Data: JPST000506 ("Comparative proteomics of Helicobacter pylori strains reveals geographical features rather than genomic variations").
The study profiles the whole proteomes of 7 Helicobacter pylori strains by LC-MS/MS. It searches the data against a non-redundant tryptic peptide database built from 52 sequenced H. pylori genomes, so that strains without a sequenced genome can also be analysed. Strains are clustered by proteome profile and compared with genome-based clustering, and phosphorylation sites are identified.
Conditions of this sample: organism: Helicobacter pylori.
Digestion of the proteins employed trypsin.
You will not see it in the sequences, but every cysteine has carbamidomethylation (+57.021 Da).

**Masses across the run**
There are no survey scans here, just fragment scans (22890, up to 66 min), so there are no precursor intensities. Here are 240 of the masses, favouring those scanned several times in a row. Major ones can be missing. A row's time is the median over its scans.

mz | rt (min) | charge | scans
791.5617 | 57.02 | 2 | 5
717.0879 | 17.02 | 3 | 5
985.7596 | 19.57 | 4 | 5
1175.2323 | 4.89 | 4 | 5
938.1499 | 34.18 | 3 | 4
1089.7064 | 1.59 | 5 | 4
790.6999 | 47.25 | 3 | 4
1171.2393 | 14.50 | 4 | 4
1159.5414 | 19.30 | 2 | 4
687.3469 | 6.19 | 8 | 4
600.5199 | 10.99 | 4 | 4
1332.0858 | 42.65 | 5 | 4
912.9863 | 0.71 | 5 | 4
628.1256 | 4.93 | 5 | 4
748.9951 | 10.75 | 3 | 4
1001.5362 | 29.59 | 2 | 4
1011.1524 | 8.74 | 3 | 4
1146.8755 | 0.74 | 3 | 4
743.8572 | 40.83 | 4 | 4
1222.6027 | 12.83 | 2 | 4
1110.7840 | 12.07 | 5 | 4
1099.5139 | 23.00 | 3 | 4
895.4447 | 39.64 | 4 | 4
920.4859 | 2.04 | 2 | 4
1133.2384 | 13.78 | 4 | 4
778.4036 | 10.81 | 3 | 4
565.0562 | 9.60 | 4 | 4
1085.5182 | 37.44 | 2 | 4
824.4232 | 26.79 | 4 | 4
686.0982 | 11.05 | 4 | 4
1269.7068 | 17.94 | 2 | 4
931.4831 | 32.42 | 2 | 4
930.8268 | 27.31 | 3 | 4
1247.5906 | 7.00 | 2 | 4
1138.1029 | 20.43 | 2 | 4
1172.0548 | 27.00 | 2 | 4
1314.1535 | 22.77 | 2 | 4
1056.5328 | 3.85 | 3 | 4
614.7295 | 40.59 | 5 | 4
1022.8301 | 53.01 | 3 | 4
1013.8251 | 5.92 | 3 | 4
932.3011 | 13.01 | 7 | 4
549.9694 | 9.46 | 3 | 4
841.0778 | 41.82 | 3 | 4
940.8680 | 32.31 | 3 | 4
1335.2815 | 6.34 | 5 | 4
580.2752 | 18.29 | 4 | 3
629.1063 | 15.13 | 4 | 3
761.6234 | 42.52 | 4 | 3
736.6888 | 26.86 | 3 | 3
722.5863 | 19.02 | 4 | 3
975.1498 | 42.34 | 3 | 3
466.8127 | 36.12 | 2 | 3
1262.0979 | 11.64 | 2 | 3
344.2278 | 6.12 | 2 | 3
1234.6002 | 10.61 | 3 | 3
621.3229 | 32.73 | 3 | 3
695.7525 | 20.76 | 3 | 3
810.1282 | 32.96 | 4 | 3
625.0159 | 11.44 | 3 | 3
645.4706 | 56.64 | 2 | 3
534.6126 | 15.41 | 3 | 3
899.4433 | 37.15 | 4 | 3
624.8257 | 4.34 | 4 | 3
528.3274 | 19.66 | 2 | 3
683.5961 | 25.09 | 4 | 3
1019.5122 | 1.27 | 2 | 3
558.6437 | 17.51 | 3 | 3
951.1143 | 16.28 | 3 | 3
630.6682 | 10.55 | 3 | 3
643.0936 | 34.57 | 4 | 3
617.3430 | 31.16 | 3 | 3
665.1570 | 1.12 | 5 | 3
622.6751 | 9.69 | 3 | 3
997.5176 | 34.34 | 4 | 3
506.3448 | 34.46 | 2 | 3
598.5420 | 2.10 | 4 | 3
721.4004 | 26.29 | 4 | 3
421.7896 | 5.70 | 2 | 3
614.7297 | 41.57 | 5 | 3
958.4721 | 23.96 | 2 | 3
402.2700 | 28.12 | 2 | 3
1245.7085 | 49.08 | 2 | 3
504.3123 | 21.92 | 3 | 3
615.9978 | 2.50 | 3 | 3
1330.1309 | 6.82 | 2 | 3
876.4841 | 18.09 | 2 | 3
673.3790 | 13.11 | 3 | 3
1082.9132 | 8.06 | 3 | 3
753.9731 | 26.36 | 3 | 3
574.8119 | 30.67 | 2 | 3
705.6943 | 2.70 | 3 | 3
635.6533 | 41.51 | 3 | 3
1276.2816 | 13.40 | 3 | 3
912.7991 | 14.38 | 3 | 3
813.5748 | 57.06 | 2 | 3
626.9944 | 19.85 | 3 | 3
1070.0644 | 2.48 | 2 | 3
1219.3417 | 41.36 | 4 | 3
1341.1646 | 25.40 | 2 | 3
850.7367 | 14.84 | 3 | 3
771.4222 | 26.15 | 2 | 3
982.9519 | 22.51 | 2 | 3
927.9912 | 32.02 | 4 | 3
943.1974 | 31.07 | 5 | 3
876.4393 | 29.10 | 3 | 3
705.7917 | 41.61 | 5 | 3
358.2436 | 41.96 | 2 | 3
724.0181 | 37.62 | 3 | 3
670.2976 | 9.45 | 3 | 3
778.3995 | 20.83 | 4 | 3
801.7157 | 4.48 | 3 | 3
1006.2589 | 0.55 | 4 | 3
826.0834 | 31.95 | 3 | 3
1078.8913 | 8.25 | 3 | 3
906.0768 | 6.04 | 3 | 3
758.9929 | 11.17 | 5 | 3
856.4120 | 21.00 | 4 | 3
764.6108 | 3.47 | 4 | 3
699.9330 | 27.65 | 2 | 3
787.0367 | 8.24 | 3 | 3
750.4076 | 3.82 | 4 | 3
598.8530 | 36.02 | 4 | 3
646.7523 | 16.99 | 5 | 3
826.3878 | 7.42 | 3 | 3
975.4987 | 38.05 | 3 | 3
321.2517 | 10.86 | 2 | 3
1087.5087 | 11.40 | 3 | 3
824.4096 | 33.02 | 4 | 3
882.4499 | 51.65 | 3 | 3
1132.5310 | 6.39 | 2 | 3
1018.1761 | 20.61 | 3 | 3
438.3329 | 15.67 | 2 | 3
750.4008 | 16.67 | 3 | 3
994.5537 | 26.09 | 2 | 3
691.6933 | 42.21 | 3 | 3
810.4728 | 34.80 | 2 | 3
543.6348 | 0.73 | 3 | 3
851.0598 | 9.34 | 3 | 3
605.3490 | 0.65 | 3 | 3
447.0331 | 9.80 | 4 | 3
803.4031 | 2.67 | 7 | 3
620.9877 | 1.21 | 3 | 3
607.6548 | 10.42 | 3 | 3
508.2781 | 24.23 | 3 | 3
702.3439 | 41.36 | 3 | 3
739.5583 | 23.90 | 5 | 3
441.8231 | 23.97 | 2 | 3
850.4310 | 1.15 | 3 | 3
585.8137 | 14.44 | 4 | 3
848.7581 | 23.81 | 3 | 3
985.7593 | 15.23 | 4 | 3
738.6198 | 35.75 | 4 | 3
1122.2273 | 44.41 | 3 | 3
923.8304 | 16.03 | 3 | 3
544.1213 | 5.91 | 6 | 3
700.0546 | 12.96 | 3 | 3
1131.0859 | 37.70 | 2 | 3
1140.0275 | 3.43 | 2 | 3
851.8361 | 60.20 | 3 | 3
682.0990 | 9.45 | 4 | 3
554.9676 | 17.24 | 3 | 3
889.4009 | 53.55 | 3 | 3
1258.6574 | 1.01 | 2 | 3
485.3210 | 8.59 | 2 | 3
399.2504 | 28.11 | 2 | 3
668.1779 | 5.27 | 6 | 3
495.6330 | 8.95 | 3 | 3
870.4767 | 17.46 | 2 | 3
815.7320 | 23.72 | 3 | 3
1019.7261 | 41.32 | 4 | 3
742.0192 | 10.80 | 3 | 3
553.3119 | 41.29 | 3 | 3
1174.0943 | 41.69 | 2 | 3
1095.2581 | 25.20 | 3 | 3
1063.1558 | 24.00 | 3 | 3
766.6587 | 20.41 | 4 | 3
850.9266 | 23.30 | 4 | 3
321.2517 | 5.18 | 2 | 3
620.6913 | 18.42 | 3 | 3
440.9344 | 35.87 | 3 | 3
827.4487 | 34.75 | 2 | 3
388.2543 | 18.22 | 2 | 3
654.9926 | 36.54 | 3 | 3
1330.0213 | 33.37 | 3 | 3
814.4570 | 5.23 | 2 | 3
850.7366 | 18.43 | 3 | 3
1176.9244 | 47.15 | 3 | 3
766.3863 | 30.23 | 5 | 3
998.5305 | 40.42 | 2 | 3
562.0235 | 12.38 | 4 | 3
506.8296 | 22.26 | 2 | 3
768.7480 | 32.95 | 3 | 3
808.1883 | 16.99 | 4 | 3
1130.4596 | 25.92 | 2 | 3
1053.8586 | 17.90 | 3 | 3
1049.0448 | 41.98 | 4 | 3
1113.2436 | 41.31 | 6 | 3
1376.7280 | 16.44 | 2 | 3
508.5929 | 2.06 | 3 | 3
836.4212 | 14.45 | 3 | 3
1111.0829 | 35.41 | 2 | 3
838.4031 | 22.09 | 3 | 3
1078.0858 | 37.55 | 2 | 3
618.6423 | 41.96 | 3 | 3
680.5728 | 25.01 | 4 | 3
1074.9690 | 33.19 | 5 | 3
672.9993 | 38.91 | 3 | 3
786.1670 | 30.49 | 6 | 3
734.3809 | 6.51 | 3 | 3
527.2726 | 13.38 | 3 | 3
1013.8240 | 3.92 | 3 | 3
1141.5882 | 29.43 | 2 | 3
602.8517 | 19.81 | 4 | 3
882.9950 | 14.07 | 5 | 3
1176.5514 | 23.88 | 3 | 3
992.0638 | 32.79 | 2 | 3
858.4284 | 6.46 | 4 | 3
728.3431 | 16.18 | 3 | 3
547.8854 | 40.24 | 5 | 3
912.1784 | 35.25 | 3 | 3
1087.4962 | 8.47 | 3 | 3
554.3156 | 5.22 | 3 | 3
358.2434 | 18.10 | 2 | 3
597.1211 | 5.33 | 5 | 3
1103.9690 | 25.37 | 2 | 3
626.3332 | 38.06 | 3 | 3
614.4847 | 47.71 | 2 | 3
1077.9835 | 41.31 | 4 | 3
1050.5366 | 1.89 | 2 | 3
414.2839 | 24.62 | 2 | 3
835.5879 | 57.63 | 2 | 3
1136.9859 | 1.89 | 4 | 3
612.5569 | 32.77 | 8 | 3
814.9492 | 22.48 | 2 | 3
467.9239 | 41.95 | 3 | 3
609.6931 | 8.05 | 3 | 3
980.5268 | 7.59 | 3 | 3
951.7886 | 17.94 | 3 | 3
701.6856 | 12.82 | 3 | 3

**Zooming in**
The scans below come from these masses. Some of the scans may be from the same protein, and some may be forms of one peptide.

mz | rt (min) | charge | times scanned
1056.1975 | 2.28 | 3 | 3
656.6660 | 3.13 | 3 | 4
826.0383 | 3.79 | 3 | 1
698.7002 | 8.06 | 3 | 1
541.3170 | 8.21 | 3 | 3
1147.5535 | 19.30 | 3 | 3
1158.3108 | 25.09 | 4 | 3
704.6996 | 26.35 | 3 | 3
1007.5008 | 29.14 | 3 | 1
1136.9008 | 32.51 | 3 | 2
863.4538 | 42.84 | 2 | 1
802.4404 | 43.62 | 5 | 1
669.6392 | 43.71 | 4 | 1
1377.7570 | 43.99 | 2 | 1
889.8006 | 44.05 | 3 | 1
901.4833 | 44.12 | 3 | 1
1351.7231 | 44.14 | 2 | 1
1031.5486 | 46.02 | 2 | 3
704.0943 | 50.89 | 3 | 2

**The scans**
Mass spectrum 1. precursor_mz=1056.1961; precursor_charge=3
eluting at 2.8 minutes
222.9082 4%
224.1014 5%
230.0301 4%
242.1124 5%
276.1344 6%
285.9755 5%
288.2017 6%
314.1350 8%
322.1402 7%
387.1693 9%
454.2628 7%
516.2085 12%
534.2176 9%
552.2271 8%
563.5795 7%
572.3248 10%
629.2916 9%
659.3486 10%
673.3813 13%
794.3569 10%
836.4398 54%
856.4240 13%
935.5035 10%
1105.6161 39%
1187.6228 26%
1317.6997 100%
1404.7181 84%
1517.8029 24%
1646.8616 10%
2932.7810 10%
Peptide call: YGTTEIEPALATSWEISPDGLVYTFHLR
Assignment confidence: 0.90
Lower-ranked matches: nothing close
Protein: ABC transporter substrate-binding protein (F7218_00975, A0A7K1NYG6)
Fragment annotation: 1317.70 [y11]; 1404.72 [y12]; 836.44 [y6]; 1105.62 [y9]; 1517.80 [y13]; 673.38 [y5]; 935.50 [y7]; 794.36 [b7]; 659.35 [y11^2]; 1646.86 [y14]; 572.32 [y4]; 534.22 [b5-H2O]; 552.23 [b5]; 322.14 [b3]; 454.26 [PALAT internal]; 288.20 [y2]

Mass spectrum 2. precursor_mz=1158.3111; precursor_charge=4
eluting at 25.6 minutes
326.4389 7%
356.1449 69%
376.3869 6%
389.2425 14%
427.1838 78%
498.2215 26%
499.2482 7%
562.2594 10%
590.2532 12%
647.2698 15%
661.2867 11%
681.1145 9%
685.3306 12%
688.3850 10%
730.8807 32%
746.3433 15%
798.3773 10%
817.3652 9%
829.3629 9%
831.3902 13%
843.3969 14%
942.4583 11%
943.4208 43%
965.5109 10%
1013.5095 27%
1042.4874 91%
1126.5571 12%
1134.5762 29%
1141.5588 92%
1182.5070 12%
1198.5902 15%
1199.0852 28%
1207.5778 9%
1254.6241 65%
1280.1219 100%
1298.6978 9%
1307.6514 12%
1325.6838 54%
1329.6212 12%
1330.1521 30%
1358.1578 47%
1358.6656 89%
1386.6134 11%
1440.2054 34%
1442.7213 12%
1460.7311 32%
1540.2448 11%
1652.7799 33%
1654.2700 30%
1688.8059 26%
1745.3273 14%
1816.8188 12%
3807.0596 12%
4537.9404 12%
Peptide call: AQIGEWEEVVIAPEEAYGVYESSYLQEVPRDQFEGIELEK via the M+1 peak
Assignment confidence: 0.30
Lower-ranked matches: AQIGEWEEVVIAPEEAYGVYESSYLQ[Deamidated]EVPRDQFEGIELEK (confidence 0.25)
Protein: FKBP-type peptidyl-prolyl cis-trans isomerase SlyD (slyD, O25748), if the peptide is right
Fragment annotation, taking the likeliest candidate: 1280.12 [y21^2]; 1141.56 [b10]; 1042.49 [b9]; 1358.67 [y23^2 M+1]; 427.18 [APEE internal]; 356.14 [PEE internal]; 1254.62 [b11]; 1325.68 [b12]; 1358.16 [y23^2]; 943.42 [b8]; 1652.78 [y28^2]; 1460.73 [y12]; 730.88 [y12^2]; 1199.09 [y20^2 M+1]; 1198.59 [y20^2]; 647.27 [PEEAYG internal]; 389.24 [y3]; 1442.72 [y12-H2O]; 685.33 [b6]; 1307.65 [b12-H2O]; 965.51 [y16^2]; 688.39 [y6]; 1207.58 [y10]; 499.25 [b5]

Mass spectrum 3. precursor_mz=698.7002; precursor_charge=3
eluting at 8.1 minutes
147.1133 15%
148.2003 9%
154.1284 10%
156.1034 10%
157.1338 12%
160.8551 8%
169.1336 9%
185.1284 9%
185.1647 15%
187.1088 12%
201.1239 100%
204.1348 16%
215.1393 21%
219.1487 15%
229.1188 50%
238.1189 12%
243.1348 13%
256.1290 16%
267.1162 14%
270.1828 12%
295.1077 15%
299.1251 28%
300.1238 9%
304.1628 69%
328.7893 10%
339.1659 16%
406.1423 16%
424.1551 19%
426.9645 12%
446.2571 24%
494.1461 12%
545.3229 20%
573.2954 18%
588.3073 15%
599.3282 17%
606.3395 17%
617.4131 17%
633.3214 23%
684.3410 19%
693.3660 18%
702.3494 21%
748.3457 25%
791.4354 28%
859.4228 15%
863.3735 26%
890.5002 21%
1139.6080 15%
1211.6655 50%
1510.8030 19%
Peptide call: DLIEFM[Oxidation]VSGPVVVM[Oxidation]VLEGK
Assignment confidence: 0.90
Lower-ranked matches: nothing close
Protein: Nucleoside diphosphate kinase (ndk, A0A0L0Q2U9)
Fragment annotation: 201.12 [a2]; 229.12 [b2]; 791.44 [y7]; 446.26 [y4]; 890.50 [y8]; 424.16 [EFM[Oxidation] internal]; 406.14 [EFM[Oxidation]-H2O internal]; 204.13 [y2]; 147.11 [y1]; 187.11 [y2-NH3]

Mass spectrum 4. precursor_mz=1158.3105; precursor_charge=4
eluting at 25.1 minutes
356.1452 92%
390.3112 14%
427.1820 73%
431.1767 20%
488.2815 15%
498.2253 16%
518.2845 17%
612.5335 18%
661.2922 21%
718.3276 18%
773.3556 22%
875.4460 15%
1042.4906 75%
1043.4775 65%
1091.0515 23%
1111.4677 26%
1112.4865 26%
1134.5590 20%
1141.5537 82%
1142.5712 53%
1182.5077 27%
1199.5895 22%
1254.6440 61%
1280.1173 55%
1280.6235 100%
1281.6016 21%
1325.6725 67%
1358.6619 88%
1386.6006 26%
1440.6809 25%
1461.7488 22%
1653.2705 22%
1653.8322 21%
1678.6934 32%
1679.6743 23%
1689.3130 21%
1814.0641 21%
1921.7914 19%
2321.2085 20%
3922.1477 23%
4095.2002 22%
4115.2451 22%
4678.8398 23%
Peptide call: AQIGEWEEVVIAPEEAYGVYESSYLQEVPRDQ[Deamidated]FEGIELEK
Assignment confidence: 0.75
Lower-ranked matches: AQIGEWEEVVIAPEEAYGVYESSYLQ[Deamidated]EVPRDQFEGIELEK (confidence 0.05)
Protein: FKBP-type peptidyl-prolyl cis-trans isomerase SlyD (slyD, O25748), if the peptide is right
Fragment annotation, taking the likeliest candidate: 1280.62 [y21^2]; 356.15 [PEE internal]; 1358.66 [y23^2]; 1141.55 [b10]; 1042.49 [b9]; 427.18 [APEE internal]; 1325.67 [b12]; 1254.64 [b11]; 1091.05 [y18^2]; 1461.75 [y12]; 1653.27 [y28^2]; 1134.56 [y19^2]; 518.28 [y4]

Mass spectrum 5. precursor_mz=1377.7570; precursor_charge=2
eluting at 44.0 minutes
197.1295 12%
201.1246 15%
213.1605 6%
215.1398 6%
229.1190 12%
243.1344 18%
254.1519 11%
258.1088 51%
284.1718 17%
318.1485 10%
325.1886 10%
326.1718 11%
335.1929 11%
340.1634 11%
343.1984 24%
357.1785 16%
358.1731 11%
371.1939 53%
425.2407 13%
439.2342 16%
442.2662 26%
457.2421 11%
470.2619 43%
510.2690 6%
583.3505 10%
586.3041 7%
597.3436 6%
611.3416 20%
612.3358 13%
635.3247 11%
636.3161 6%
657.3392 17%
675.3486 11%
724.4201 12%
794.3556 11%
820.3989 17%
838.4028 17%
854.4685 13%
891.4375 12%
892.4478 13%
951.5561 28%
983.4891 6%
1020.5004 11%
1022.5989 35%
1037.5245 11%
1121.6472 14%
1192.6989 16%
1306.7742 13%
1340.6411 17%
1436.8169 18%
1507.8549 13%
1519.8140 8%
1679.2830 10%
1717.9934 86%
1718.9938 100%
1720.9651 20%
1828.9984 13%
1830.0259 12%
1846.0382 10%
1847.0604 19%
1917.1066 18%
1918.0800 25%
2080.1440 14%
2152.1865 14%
Peptide call: GQATVFAYAQPIAMLAVAGGIIYLSTK
Assignment confidence: 0.90
Lower-ranked matches: nothing close
Protein: CagC protein (cagC, E0WJD6)
Fragment annotation: 1718.99 [y17 M+1]; 1717.99 [y17]; 1022.60 [y10]; 951.56 [y9]; 611.34 [y5]; 1917.11 [y19]; 1436.82 [y14]; 820.40 [b8-H2O]; 838.40 [b8]; 657.34 [b7-H2O]; 439.23 [b5-H2O]; 1192.70 [y12]; 2080.14 [y20]; 1121.65 [y11]; 892.45 [b9-H2O M+1]; 1507.85 [y15]; 1829.00 [y18-NH3]; 891.44 [b9-H2O]; 724.42 [y6]; 457.24 [b5]; 675.35 [b7]; 335.19 [y3]; 358.17 [b4]; 1037.52 [b10]; 340.16 [b4-H2O]; 1846.04 [y18]; 586.30 [b6-H2O]; 597.34 [PIAMLA internal]

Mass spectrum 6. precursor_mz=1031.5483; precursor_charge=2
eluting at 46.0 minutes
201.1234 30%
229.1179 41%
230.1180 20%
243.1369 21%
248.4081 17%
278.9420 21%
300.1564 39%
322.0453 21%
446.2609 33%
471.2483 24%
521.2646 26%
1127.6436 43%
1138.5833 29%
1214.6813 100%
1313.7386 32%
Peptide call: DLIEFMVSGPVVVMVLEGK
Assignment confidence: 0.90
Lower-ranked matches: nothing close
Protein: Nucleoside diphosphate kinase (ndk, A0A0L0Q2U9)
Fragment annotation: 1214.68 [y12]; 1127.64 [y11]; 229.12 [b2]; 300.16 [LEG internal]; 446.26 [y4]; 1313.74 [y13]; 201.12 [a2]; 471.25 [b4]

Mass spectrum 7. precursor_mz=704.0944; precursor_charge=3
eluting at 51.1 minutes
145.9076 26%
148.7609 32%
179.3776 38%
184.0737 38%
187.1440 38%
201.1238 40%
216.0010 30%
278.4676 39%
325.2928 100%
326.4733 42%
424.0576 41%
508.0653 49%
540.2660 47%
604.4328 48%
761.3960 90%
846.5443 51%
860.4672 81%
Peptide call: SLVIQIISVLAIVGGCALGVK
Assignment confidence: 0.60
Lower-ranked matches: nothing close
Protein: a variant or close relative of CagC protein (cagC, E0WJD6), if the peptide is right
Fragment annotation: 761.40 [y8]; 860.47 [y9]; 201.12 [b2]

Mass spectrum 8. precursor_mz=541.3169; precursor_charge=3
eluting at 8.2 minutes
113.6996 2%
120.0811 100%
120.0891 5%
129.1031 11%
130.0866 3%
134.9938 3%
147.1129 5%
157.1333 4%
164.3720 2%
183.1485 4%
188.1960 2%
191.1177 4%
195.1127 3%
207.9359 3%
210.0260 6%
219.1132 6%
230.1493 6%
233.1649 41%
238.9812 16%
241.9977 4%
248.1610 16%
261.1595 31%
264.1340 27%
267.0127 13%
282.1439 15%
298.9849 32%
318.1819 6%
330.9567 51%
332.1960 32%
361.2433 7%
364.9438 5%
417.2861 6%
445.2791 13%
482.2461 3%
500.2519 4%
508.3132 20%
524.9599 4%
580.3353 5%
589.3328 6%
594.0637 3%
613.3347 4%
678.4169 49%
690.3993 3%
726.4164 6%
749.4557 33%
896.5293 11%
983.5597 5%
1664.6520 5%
Peptide call: unknown

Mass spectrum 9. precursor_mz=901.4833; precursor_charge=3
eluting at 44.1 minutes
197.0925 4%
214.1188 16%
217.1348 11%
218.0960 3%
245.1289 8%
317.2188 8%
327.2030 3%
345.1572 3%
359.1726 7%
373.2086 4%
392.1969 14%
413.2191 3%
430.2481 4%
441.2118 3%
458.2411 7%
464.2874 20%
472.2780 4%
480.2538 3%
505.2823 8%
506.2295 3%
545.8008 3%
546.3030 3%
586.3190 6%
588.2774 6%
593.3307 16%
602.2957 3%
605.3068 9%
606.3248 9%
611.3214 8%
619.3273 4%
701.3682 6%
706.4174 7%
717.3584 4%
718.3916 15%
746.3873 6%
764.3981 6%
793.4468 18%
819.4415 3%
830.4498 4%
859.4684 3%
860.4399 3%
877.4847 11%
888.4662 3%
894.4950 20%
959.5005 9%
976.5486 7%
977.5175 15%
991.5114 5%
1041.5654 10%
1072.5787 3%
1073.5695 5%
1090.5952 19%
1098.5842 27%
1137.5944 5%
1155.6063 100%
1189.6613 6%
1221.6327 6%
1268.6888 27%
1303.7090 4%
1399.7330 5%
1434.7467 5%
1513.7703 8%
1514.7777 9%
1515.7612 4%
Peptide call: VNPFFITSALVNMIGGFTSIEFGIK
Assignment confidence: 0.99
Lower-ranked matches: nothing close
Protein: 3-oxoacyl-[acyl-carrier-protein] synthase 2 (AM496_03535, A0ABD4B6A9)
Fragment annotation: 1155.61 [y11]; 1098.58 [y10]; 1268.69 [y12]; 464.29 [y4]; 894.50 [y8]; 1090.60 [b10]; 793.45 [y7]; 214.12 [b2]; 593.33 [y5]; 718.39 [b6]; 977.52 [b9]; 392.20 [PFF internal]; 217.13 [PF-CO internal]; 1041.57 [y9]; 1514.78 [y14 M+1]; 605.31 [b5]; 959.50 [b9-H2O]; 1513.77 [y14]; 317.22 [y3]; 245.13 [PF internal]; 505.28 [PFFI internal]; 706.42 [y6]; 458.24 [b4]; 359.17 [NPF internal]; 588.28 [b5-NH3]; 701.37 [b6-NH3]; 1189.66 [b11]; 1434.75 [b13]; 1073.57 [b10-NH3]; 1399.73 [y13]; 1137.59 [y11-H2O]; 197.09 [b2-NH3]; 1303.71 [b12]; 830.45 [y23^3]; 373.21 [ITSA internal]; 430.25 [a4]; 327.20 [LVN internal]; 441.21 [b4-NH3]; 819.44 [b7]; 888.47 [b8-H2O]; 345.16 [VNM internal]; 1072.58 [b10-H2O]

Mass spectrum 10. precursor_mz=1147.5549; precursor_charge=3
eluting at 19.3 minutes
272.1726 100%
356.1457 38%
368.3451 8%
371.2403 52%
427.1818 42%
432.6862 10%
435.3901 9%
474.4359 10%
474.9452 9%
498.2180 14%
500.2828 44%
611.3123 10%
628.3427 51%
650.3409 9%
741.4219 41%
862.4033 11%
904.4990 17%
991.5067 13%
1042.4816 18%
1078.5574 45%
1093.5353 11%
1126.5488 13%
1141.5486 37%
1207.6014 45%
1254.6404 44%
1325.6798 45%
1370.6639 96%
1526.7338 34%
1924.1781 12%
Peptide call: AQIGEWEEVVIAPEEAYGVYESSYLQEVPR
Assignment confidence: 0.99
Lower-ranked matches: nothing close
Protein: FKBP-type peptidyl-prolyl cis-trans isomerase SlyD (slyD, O25748)
Fragment annotation: 272.17 [y2]; 1370.66 [y11]; 371.24 [y3]; 628.34 [y5]; 1325.68 [b12]; 1078.56 [y9]; 1207.60 [y10]; 1254.64 [b11]; 500.28 [y4]; 427.18 [APEE internal]; 741.42 [y6]; 356.15 [PEE internal]; 1141.55 [b10]; 1526.73 [y13]; 1042.48 [b9]; 904.50 [y7]; 991.51 [y8]; 611.31 [y5-NH3]

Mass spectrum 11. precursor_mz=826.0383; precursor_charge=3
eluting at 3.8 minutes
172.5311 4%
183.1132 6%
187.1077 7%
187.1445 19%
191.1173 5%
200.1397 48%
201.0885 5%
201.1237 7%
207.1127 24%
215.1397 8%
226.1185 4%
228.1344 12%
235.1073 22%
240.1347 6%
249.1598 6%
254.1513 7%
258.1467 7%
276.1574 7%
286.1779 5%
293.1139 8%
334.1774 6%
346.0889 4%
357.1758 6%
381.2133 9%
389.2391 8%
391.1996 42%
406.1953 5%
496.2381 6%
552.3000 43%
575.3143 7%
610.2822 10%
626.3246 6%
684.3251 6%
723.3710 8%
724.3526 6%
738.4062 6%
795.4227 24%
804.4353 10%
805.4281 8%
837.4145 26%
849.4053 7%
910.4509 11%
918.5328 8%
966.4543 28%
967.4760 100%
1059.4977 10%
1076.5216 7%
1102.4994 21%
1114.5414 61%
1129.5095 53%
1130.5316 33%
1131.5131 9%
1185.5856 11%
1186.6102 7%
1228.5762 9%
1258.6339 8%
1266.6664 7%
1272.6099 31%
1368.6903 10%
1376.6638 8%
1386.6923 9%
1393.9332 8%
Peptide call: IQGFDDDFYFVYENLNDAYK
Assignment confidence: 0.90
Lower-ranked matches: nothing close
Protein: Cytosine-specific methyltransferase (BIZ48_03590, A0A1Q9J9J9)
Fragment annotation: 1129.51 [y9]; 966.45 [y8]; 837.41 [y7]; 610.28 [y5]; 1228.58 [y10]; 381.21 [y3]; 723.37 [y6]; 496.24 [y4]

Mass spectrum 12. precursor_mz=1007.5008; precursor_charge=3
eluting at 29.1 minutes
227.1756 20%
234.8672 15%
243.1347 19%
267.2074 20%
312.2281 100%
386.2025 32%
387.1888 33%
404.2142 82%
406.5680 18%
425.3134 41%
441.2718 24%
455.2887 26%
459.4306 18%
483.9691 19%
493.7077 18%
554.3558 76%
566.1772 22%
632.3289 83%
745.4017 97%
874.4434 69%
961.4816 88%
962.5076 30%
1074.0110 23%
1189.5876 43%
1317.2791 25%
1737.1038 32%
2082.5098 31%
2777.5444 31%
Peptide call: no confident match

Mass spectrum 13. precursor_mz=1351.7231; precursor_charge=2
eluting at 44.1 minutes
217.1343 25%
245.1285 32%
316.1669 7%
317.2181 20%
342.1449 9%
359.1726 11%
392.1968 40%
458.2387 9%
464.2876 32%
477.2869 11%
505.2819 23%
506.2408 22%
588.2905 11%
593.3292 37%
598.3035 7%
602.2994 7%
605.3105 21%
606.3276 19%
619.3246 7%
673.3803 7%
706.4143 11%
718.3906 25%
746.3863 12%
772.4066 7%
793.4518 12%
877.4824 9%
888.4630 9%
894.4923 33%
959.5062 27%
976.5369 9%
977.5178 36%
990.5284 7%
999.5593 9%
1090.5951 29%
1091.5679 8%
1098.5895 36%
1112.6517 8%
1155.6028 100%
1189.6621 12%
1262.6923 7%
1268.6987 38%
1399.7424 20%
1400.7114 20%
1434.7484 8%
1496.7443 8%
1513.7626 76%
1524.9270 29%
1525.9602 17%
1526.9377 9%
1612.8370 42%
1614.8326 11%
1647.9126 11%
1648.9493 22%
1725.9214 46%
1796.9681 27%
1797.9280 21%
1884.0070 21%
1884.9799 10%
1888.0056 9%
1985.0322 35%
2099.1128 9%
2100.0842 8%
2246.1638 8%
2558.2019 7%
The same neutral mass as scan 9, at another charge and at about the same time. The peaks in common include scan 9's y6, y7, y8, y10, y11, y12, y13 and y14.
Peptide call: VNPFFITSALVNMIGGFTSIEFGIK
Assignment confidence: 0.99
Lower-ranked matches: nothing close
Protein: 3-oxoacyl-[acyl-carrier-protein] synthase 2 (AM496_03535, A0ABD4B6A9)
Fragment annotation: 1155.60 [y11]; 1513.76 [y14]; 1725.92 [y16]; 1612.84 [y15]; 392.20 [PFF internal]; 1268.70 [y12]; 593.33 [y5]; 1098.59 [y10]; 977.52 [b9]; 1985.03 [y19]; 894.49 [y8]; 245.13 [PF internal]; 464.29 [y4]; 1090.60 [b10]; 959.51 [b9-H2O]; 1796.97 [y17]; 217.13 [PF-CO internal]; 718.39 [b6]; 505.28 [PFFI internal]; 506.24 [NPFF internal]; 1884.01 [y18]; 605.31 [b5]; 1399.74 [y13]; 317.22 [y3]; 606.33 [PFFIT internal]; 1189.66 [b11]; 793.45 [y7]; 359.17 [NPF internal]; 706.41 [y6]; 588.29 [b5-NH3]; 877.48 [y8-NH3]; 458.24 [b4]; 888.46 [b8-H2O]; 1434.75 [b13]; 1496.74 [y14-NH3]

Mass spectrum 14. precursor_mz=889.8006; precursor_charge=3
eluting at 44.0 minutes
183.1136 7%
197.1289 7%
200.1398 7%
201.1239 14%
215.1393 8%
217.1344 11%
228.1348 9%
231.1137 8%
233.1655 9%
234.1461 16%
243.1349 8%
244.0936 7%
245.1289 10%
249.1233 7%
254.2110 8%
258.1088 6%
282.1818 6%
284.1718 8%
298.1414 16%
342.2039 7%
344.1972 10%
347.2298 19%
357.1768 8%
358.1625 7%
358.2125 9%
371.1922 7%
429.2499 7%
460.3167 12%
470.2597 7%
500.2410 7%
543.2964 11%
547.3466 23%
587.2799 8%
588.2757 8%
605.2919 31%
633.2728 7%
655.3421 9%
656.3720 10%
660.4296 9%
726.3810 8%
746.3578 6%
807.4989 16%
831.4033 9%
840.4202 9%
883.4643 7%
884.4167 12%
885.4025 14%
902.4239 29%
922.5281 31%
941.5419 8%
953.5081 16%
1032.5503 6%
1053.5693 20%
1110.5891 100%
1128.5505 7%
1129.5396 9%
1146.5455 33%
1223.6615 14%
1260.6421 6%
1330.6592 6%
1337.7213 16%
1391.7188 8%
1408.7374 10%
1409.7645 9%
Peptide call: FTLNEPEAPFLANLGMDFLSILSK
Assignment confidence: 0.99
Lower-ranked matches: nothing close
Protein: ABC transporter substrate-binding protein (F7218_00975, A0A7K1NYG6)
Fragment annotation: 1110.59 [y10]; 1146.55 [b10]; 922.53 [y8]; 605.29 [b5]; 902.42 [b8]; 547.35 [y5]; 1053.57 [y9]; 347.23 [y3]; 1337.72 [y12]; 234.15 [y2]; 807.50 [y7]; 298.14 [PEA internal]; 885.40 [b8-NH3]; 1223.66 [y11]; 201.12 [LS internal]; 884.42 [b8-H2O]; 460.32 [y4]; 543.30 [PFLAN internal]; 217.13 [PF-CO internal]; 245.13 [PF internal]; 344.20 [b3-H2O]; 1408.74 [y13]; 228.13 [LN internal]; 660.43 [y6]; 358.21 [PFL internal]; 1129.54 [b10-NH3]; 831.40 [b7]; 655.34 [PEAPFL internal]; 215.14 [TL internal]; 588.28 [b5-NH3]; 357.18 [LNE internal]; 1391.72 [y13-NH3]; 587.28 [b5-H2O]; 231.11 [b2-H2O]; 244.09 [NE internal]; 200.14 [LN-CO internal]; 197.13 [TL-H2O internal]; 429.25 [APFL internal]; 1128.55 [b10-H2O]; 249.12 [b2]; 183.11 [LS-H2O internal]; 1330.66 [b12]; 1260.64 [y23^2]

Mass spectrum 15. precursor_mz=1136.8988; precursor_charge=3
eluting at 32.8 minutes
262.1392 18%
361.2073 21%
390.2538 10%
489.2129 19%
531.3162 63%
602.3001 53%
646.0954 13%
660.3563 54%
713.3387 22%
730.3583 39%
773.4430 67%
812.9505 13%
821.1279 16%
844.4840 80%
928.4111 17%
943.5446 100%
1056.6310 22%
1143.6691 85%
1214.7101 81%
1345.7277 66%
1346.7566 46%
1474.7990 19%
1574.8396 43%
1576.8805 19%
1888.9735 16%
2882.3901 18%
Peptide call: LM[Oxidation]NNLQSQCTSNINSITQMASIVALEGLVDK
Assignment confidence: 0.99
Lower-ranked matches: nothing close
Protein: Aminotransferase (HG562_03555, A0AAE7P6M9)
Fragment annotation: 943.54 [y9]; 1143.67 [y11]; 1214.71 [y12]; 844.48 [y8]; 773.44 [y7]; 1345.73 [y13]; 531.32 [y5]; 660.36 [y6]; 602.30 [b5]; 1574.84 [y15]; 730.36 [b6]; 713.34 [b6-NH3]; 1056.63 [y10]; 361.21 [y3]; 489.21 [b4]; 262.14 [y2]; 928.41 [b8-NH3]; 1888.97 [y18]

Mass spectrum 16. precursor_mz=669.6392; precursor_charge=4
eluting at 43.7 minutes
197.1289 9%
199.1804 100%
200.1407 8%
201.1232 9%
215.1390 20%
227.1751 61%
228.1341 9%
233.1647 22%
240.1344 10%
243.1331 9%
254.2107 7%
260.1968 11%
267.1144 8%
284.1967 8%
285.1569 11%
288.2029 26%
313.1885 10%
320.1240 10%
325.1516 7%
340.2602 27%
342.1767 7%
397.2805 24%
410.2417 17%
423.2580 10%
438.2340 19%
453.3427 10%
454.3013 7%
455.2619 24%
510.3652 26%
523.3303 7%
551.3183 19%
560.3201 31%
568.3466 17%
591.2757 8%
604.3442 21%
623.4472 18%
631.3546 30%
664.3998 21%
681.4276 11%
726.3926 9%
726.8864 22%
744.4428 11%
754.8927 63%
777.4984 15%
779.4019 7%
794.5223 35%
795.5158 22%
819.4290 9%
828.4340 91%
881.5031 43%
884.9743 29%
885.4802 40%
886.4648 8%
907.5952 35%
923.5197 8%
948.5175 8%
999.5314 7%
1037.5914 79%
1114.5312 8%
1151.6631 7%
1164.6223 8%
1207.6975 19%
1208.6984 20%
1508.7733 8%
Peptide call: ILILGIGNILFGDEGIGVHLAHYLK
Assignment confidence: 0.99
Lower-ranked matches: nothing close
Protein: Hydrogenase biosynthesis protein HydD (hydD, A0A0J8H6N2)
Fragment annotation: 199.18 [a2]; 828.43 [y15^2]; 1037.59 [y9]; 754.89 [y14^2]; 227.18 [b2]; 881.50 [y7]; 885.48 [y16^2 M+1]; 907.60 [b9]; 794.52 [b8]; 560.32 [y4]; 631.35 [y5]; 884.97 [y16^2]; 340.26 [b3]; 510.37 [b5]; 397.28 [LILG internal]; 604.34 [y11^2]; 1208.70 [y11 M+1]; 1207.70 [y11]; 623.45 [b6]; 777.50 [b8-NH3]; 260.20 [y2]; 285.16 [IGN internal]; 744.44 [y6]; 423.26 [y3]; 453.34 [b4]; 320.12 [FGD internal]; 819.43 [y15-H2O^2]; 228.13 [NI internal]; 726.39 [y13^2]; 284.20 [ILG internal]; 1508.77 [y14]; 200.14 [NI-CO internal]; 342.18 [GIGN internal]

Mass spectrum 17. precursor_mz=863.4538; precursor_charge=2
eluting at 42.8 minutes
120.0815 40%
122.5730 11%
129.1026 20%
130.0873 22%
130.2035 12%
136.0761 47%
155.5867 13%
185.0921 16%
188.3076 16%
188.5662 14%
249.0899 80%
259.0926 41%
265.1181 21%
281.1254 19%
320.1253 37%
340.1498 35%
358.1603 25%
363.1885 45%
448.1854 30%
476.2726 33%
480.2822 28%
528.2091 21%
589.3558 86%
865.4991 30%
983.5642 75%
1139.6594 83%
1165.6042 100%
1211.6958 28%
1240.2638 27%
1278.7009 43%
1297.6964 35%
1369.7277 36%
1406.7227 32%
Peptide call: EEVASAGVFAATIFVSK
Assignment confidence: 0.90
Lower-ranked matches: nothing close
Protein: a variant or close relative of Ribonuclease J (rnj, Q9ZJI6)
Fragment annotation: 1139.66 [y11]; 983.56 [y9]; 259.09 [b2]; 120.08 [imm(F)]; 340.15 [b3-H2O]; 1297.70 [y13]; 480.28 [y4]; 358.16 [b3]; 130.09 [y1-NH3]; 129.10 [y1-H2O]
Further peaks fit a co-eluting peptide: M[Oxidation]TAQLDNAYILLTDK, charge 2, m/z 863.44; its peaks: 249.09 [b2]; 320.13 [b3]; 363.19 [y3]; 448.19 [b4]; 476.27 [y4]; 589.36 [y5]; 865.50 [y7]; 1165.60 [y10]; 1278.70 [y11]

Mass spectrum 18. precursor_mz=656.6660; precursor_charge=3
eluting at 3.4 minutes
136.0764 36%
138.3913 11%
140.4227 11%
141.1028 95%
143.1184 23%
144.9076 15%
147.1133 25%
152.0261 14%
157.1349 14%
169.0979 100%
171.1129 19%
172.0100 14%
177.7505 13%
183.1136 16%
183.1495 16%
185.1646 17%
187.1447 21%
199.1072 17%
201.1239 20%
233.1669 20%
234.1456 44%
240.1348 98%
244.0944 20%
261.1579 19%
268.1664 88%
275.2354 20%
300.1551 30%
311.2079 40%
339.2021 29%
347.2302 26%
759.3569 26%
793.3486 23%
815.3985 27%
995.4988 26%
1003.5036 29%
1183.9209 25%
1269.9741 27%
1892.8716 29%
Peptide call: none found

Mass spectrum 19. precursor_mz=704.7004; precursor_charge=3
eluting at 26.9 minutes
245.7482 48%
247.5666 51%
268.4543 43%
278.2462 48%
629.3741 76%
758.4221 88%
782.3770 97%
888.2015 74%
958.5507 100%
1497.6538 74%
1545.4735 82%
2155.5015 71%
Peptide call: SSHLDEIMQLSLELMPLR
Assignment confidence: 0.40
Lower-ranked matches: SSHLDELMQLSLELMPLR (confidence 0.20)
Protein: a variant or close relative of Flagellar biosynthesis protein FlhF (flhF, O25679), if the peptide is right
Fragment annotation, taking the likeliest candidate: 958.55 [y8]; 782.38 [b7]; 758.42 [y6]; 629.37 [y5]

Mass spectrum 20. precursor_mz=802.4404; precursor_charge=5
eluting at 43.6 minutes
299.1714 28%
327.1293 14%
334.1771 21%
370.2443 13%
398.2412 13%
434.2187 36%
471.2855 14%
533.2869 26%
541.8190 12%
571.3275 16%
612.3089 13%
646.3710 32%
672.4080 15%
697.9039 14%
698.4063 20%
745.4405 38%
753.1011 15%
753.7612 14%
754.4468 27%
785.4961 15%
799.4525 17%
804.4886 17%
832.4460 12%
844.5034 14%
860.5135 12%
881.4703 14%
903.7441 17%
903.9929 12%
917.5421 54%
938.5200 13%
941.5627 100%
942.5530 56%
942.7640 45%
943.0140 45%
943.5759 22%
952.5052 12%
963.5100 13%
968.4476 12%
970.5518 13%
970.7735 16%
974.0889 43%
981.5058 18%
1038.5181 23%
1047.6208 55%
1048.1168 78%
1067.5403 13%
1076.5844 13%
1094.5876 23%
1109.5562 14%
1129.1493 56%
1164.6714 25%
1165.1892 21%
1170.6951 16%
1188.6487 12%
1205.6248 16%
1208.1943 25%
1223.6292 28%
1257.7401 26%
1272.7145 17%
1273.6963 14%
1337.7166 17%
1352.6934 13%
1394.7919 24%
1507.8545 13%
Peptide call: IQGVVITHGTDTLEESAYFLNLVLHSTKPVVLVGAMR
Assignment confidence: 0.99
Lower-ranked matches: nothing close
Protein: a variant or close relative of Probable L-asparaginase (ansA, O25424)
Fragment annotation: 941.56 [y9]; 1048.12 [y19^2 M+1]; 1129.15 [y20^2]; 1047.62 [y19^2]; 917.54 [y17^2]; 974.09 [y18^2]; 745.44 [y7]; 434.22 [y4]; 646.37 [y6]; 299.17 [b3]; 754.45 [y14^2]; 533.29 [y5]; 1257.74 [y12]; 1164.67 [y21^2]; 1208.19 [y22^2]; 1394.79 [y13]; 698.41 [y13^2 M+1]; 1272.71 [y23^2]; 1205.62 [b12-NH3]; 1170.70 [y11]; 753.10 [y20^3]; 844.50 [y8]; 471.29 [y9^2]; 697.90 [y13^2]; 370.24 [a4]; 398.24 [b4]; 860.51 [y16^2]

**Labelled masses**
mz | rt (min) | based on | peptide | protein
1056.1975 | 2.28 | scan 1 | YGTTEIEPALATSWEISPDGLVYTFHLR | ABC transporter substrate-binding protein (A0A7K1NYG6)
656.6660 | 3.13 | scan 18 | unassigned | -
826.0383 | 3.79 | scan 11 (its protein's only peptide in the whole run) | IQGFDDDFYFVYENLNDAYK | Cytosine-specific methyltransferase (A0A1Q9J9J9) (rests on one peptide)
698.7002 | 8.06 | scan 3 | DLIEFM[Oxidation]VSGPVVVM[Oxidation]VLEGK | ndk
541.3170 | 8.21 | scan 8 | unassigned | -
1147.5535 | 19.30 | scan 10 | AQIGEWEEVVIAPEEAYGVYESSYLQEVPR | slyD
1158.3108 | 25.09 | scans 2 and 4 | AQIGEWEEVVIAPEEAYGVYESSYLQEVPRDQ[Deamidated]FEGIELEK (uncertain) | slyD, if the peptide is right
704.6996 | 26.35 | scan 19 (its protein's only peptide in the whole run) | SSHLDEIMQLSLELMPLR (only a guess) | a variant or close relative of flhF, if the peptide is right (rests on one peptide)
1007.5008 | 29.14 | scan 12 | unassigned | -
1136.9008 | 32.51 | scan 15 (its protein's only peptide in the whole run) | LM[Oxidation]NNLQSQCTSNINSITQMASIVALEGLVDK | Aminotransferase (A0AAE7P6M9) (rests on one peptide)
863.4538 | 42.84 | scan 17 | EEVASAGVFAATIFVSK | a variant or close relative of rnj
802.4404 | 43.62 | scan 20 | IQGVVITHGTDTLEESAYFLNLVLHSTKPVVLVGAMR | a variant or close relative of ansA
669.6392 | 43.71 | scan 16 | ILILGIGNILFGDEGIGVHLAHYLK | hydD
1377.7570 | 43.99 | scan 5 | GQATVFAYAQPIAMLAVAGGIIYLSTK | cagC
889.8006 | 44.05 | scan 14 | FTLNEPEAPFLANLGMDFLSILSK | ABC transporter substrate-binding protein (A0A7K1NYG6)
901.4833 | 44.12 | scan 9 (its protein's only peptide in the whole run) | VNPFFITSALVNMIGGFTSIEFGIK | 3-oxoacyl-[acyl-carrier-protein] synthase 2 (A0ABD4B6A9) (rests on one peptide)
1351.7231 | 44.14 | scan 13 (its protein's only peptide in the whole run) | VNPFFITSALVNMIGGFTSIEFGIK | 3-oxoacyl-[acyl-carrier-protein] synthase 2 (A0ABD4B6A9) (rests on one peptide)
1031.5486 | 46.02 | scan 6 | DLIEFMVSGPVVVMVLEGK | ndk
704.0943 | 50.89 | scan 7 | SLVIQIISVLAIVGGCALGVK (uncertain) | a variant or close relative of cagC, if the peptide is right

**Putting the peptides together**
- Scans 1 and 14: 2 peptides of ABC transporter substrate-binding protein (F7218_00975, A0A7K1NYG6). These scans cover residues 86-113 and 182-205 of its 549 residues.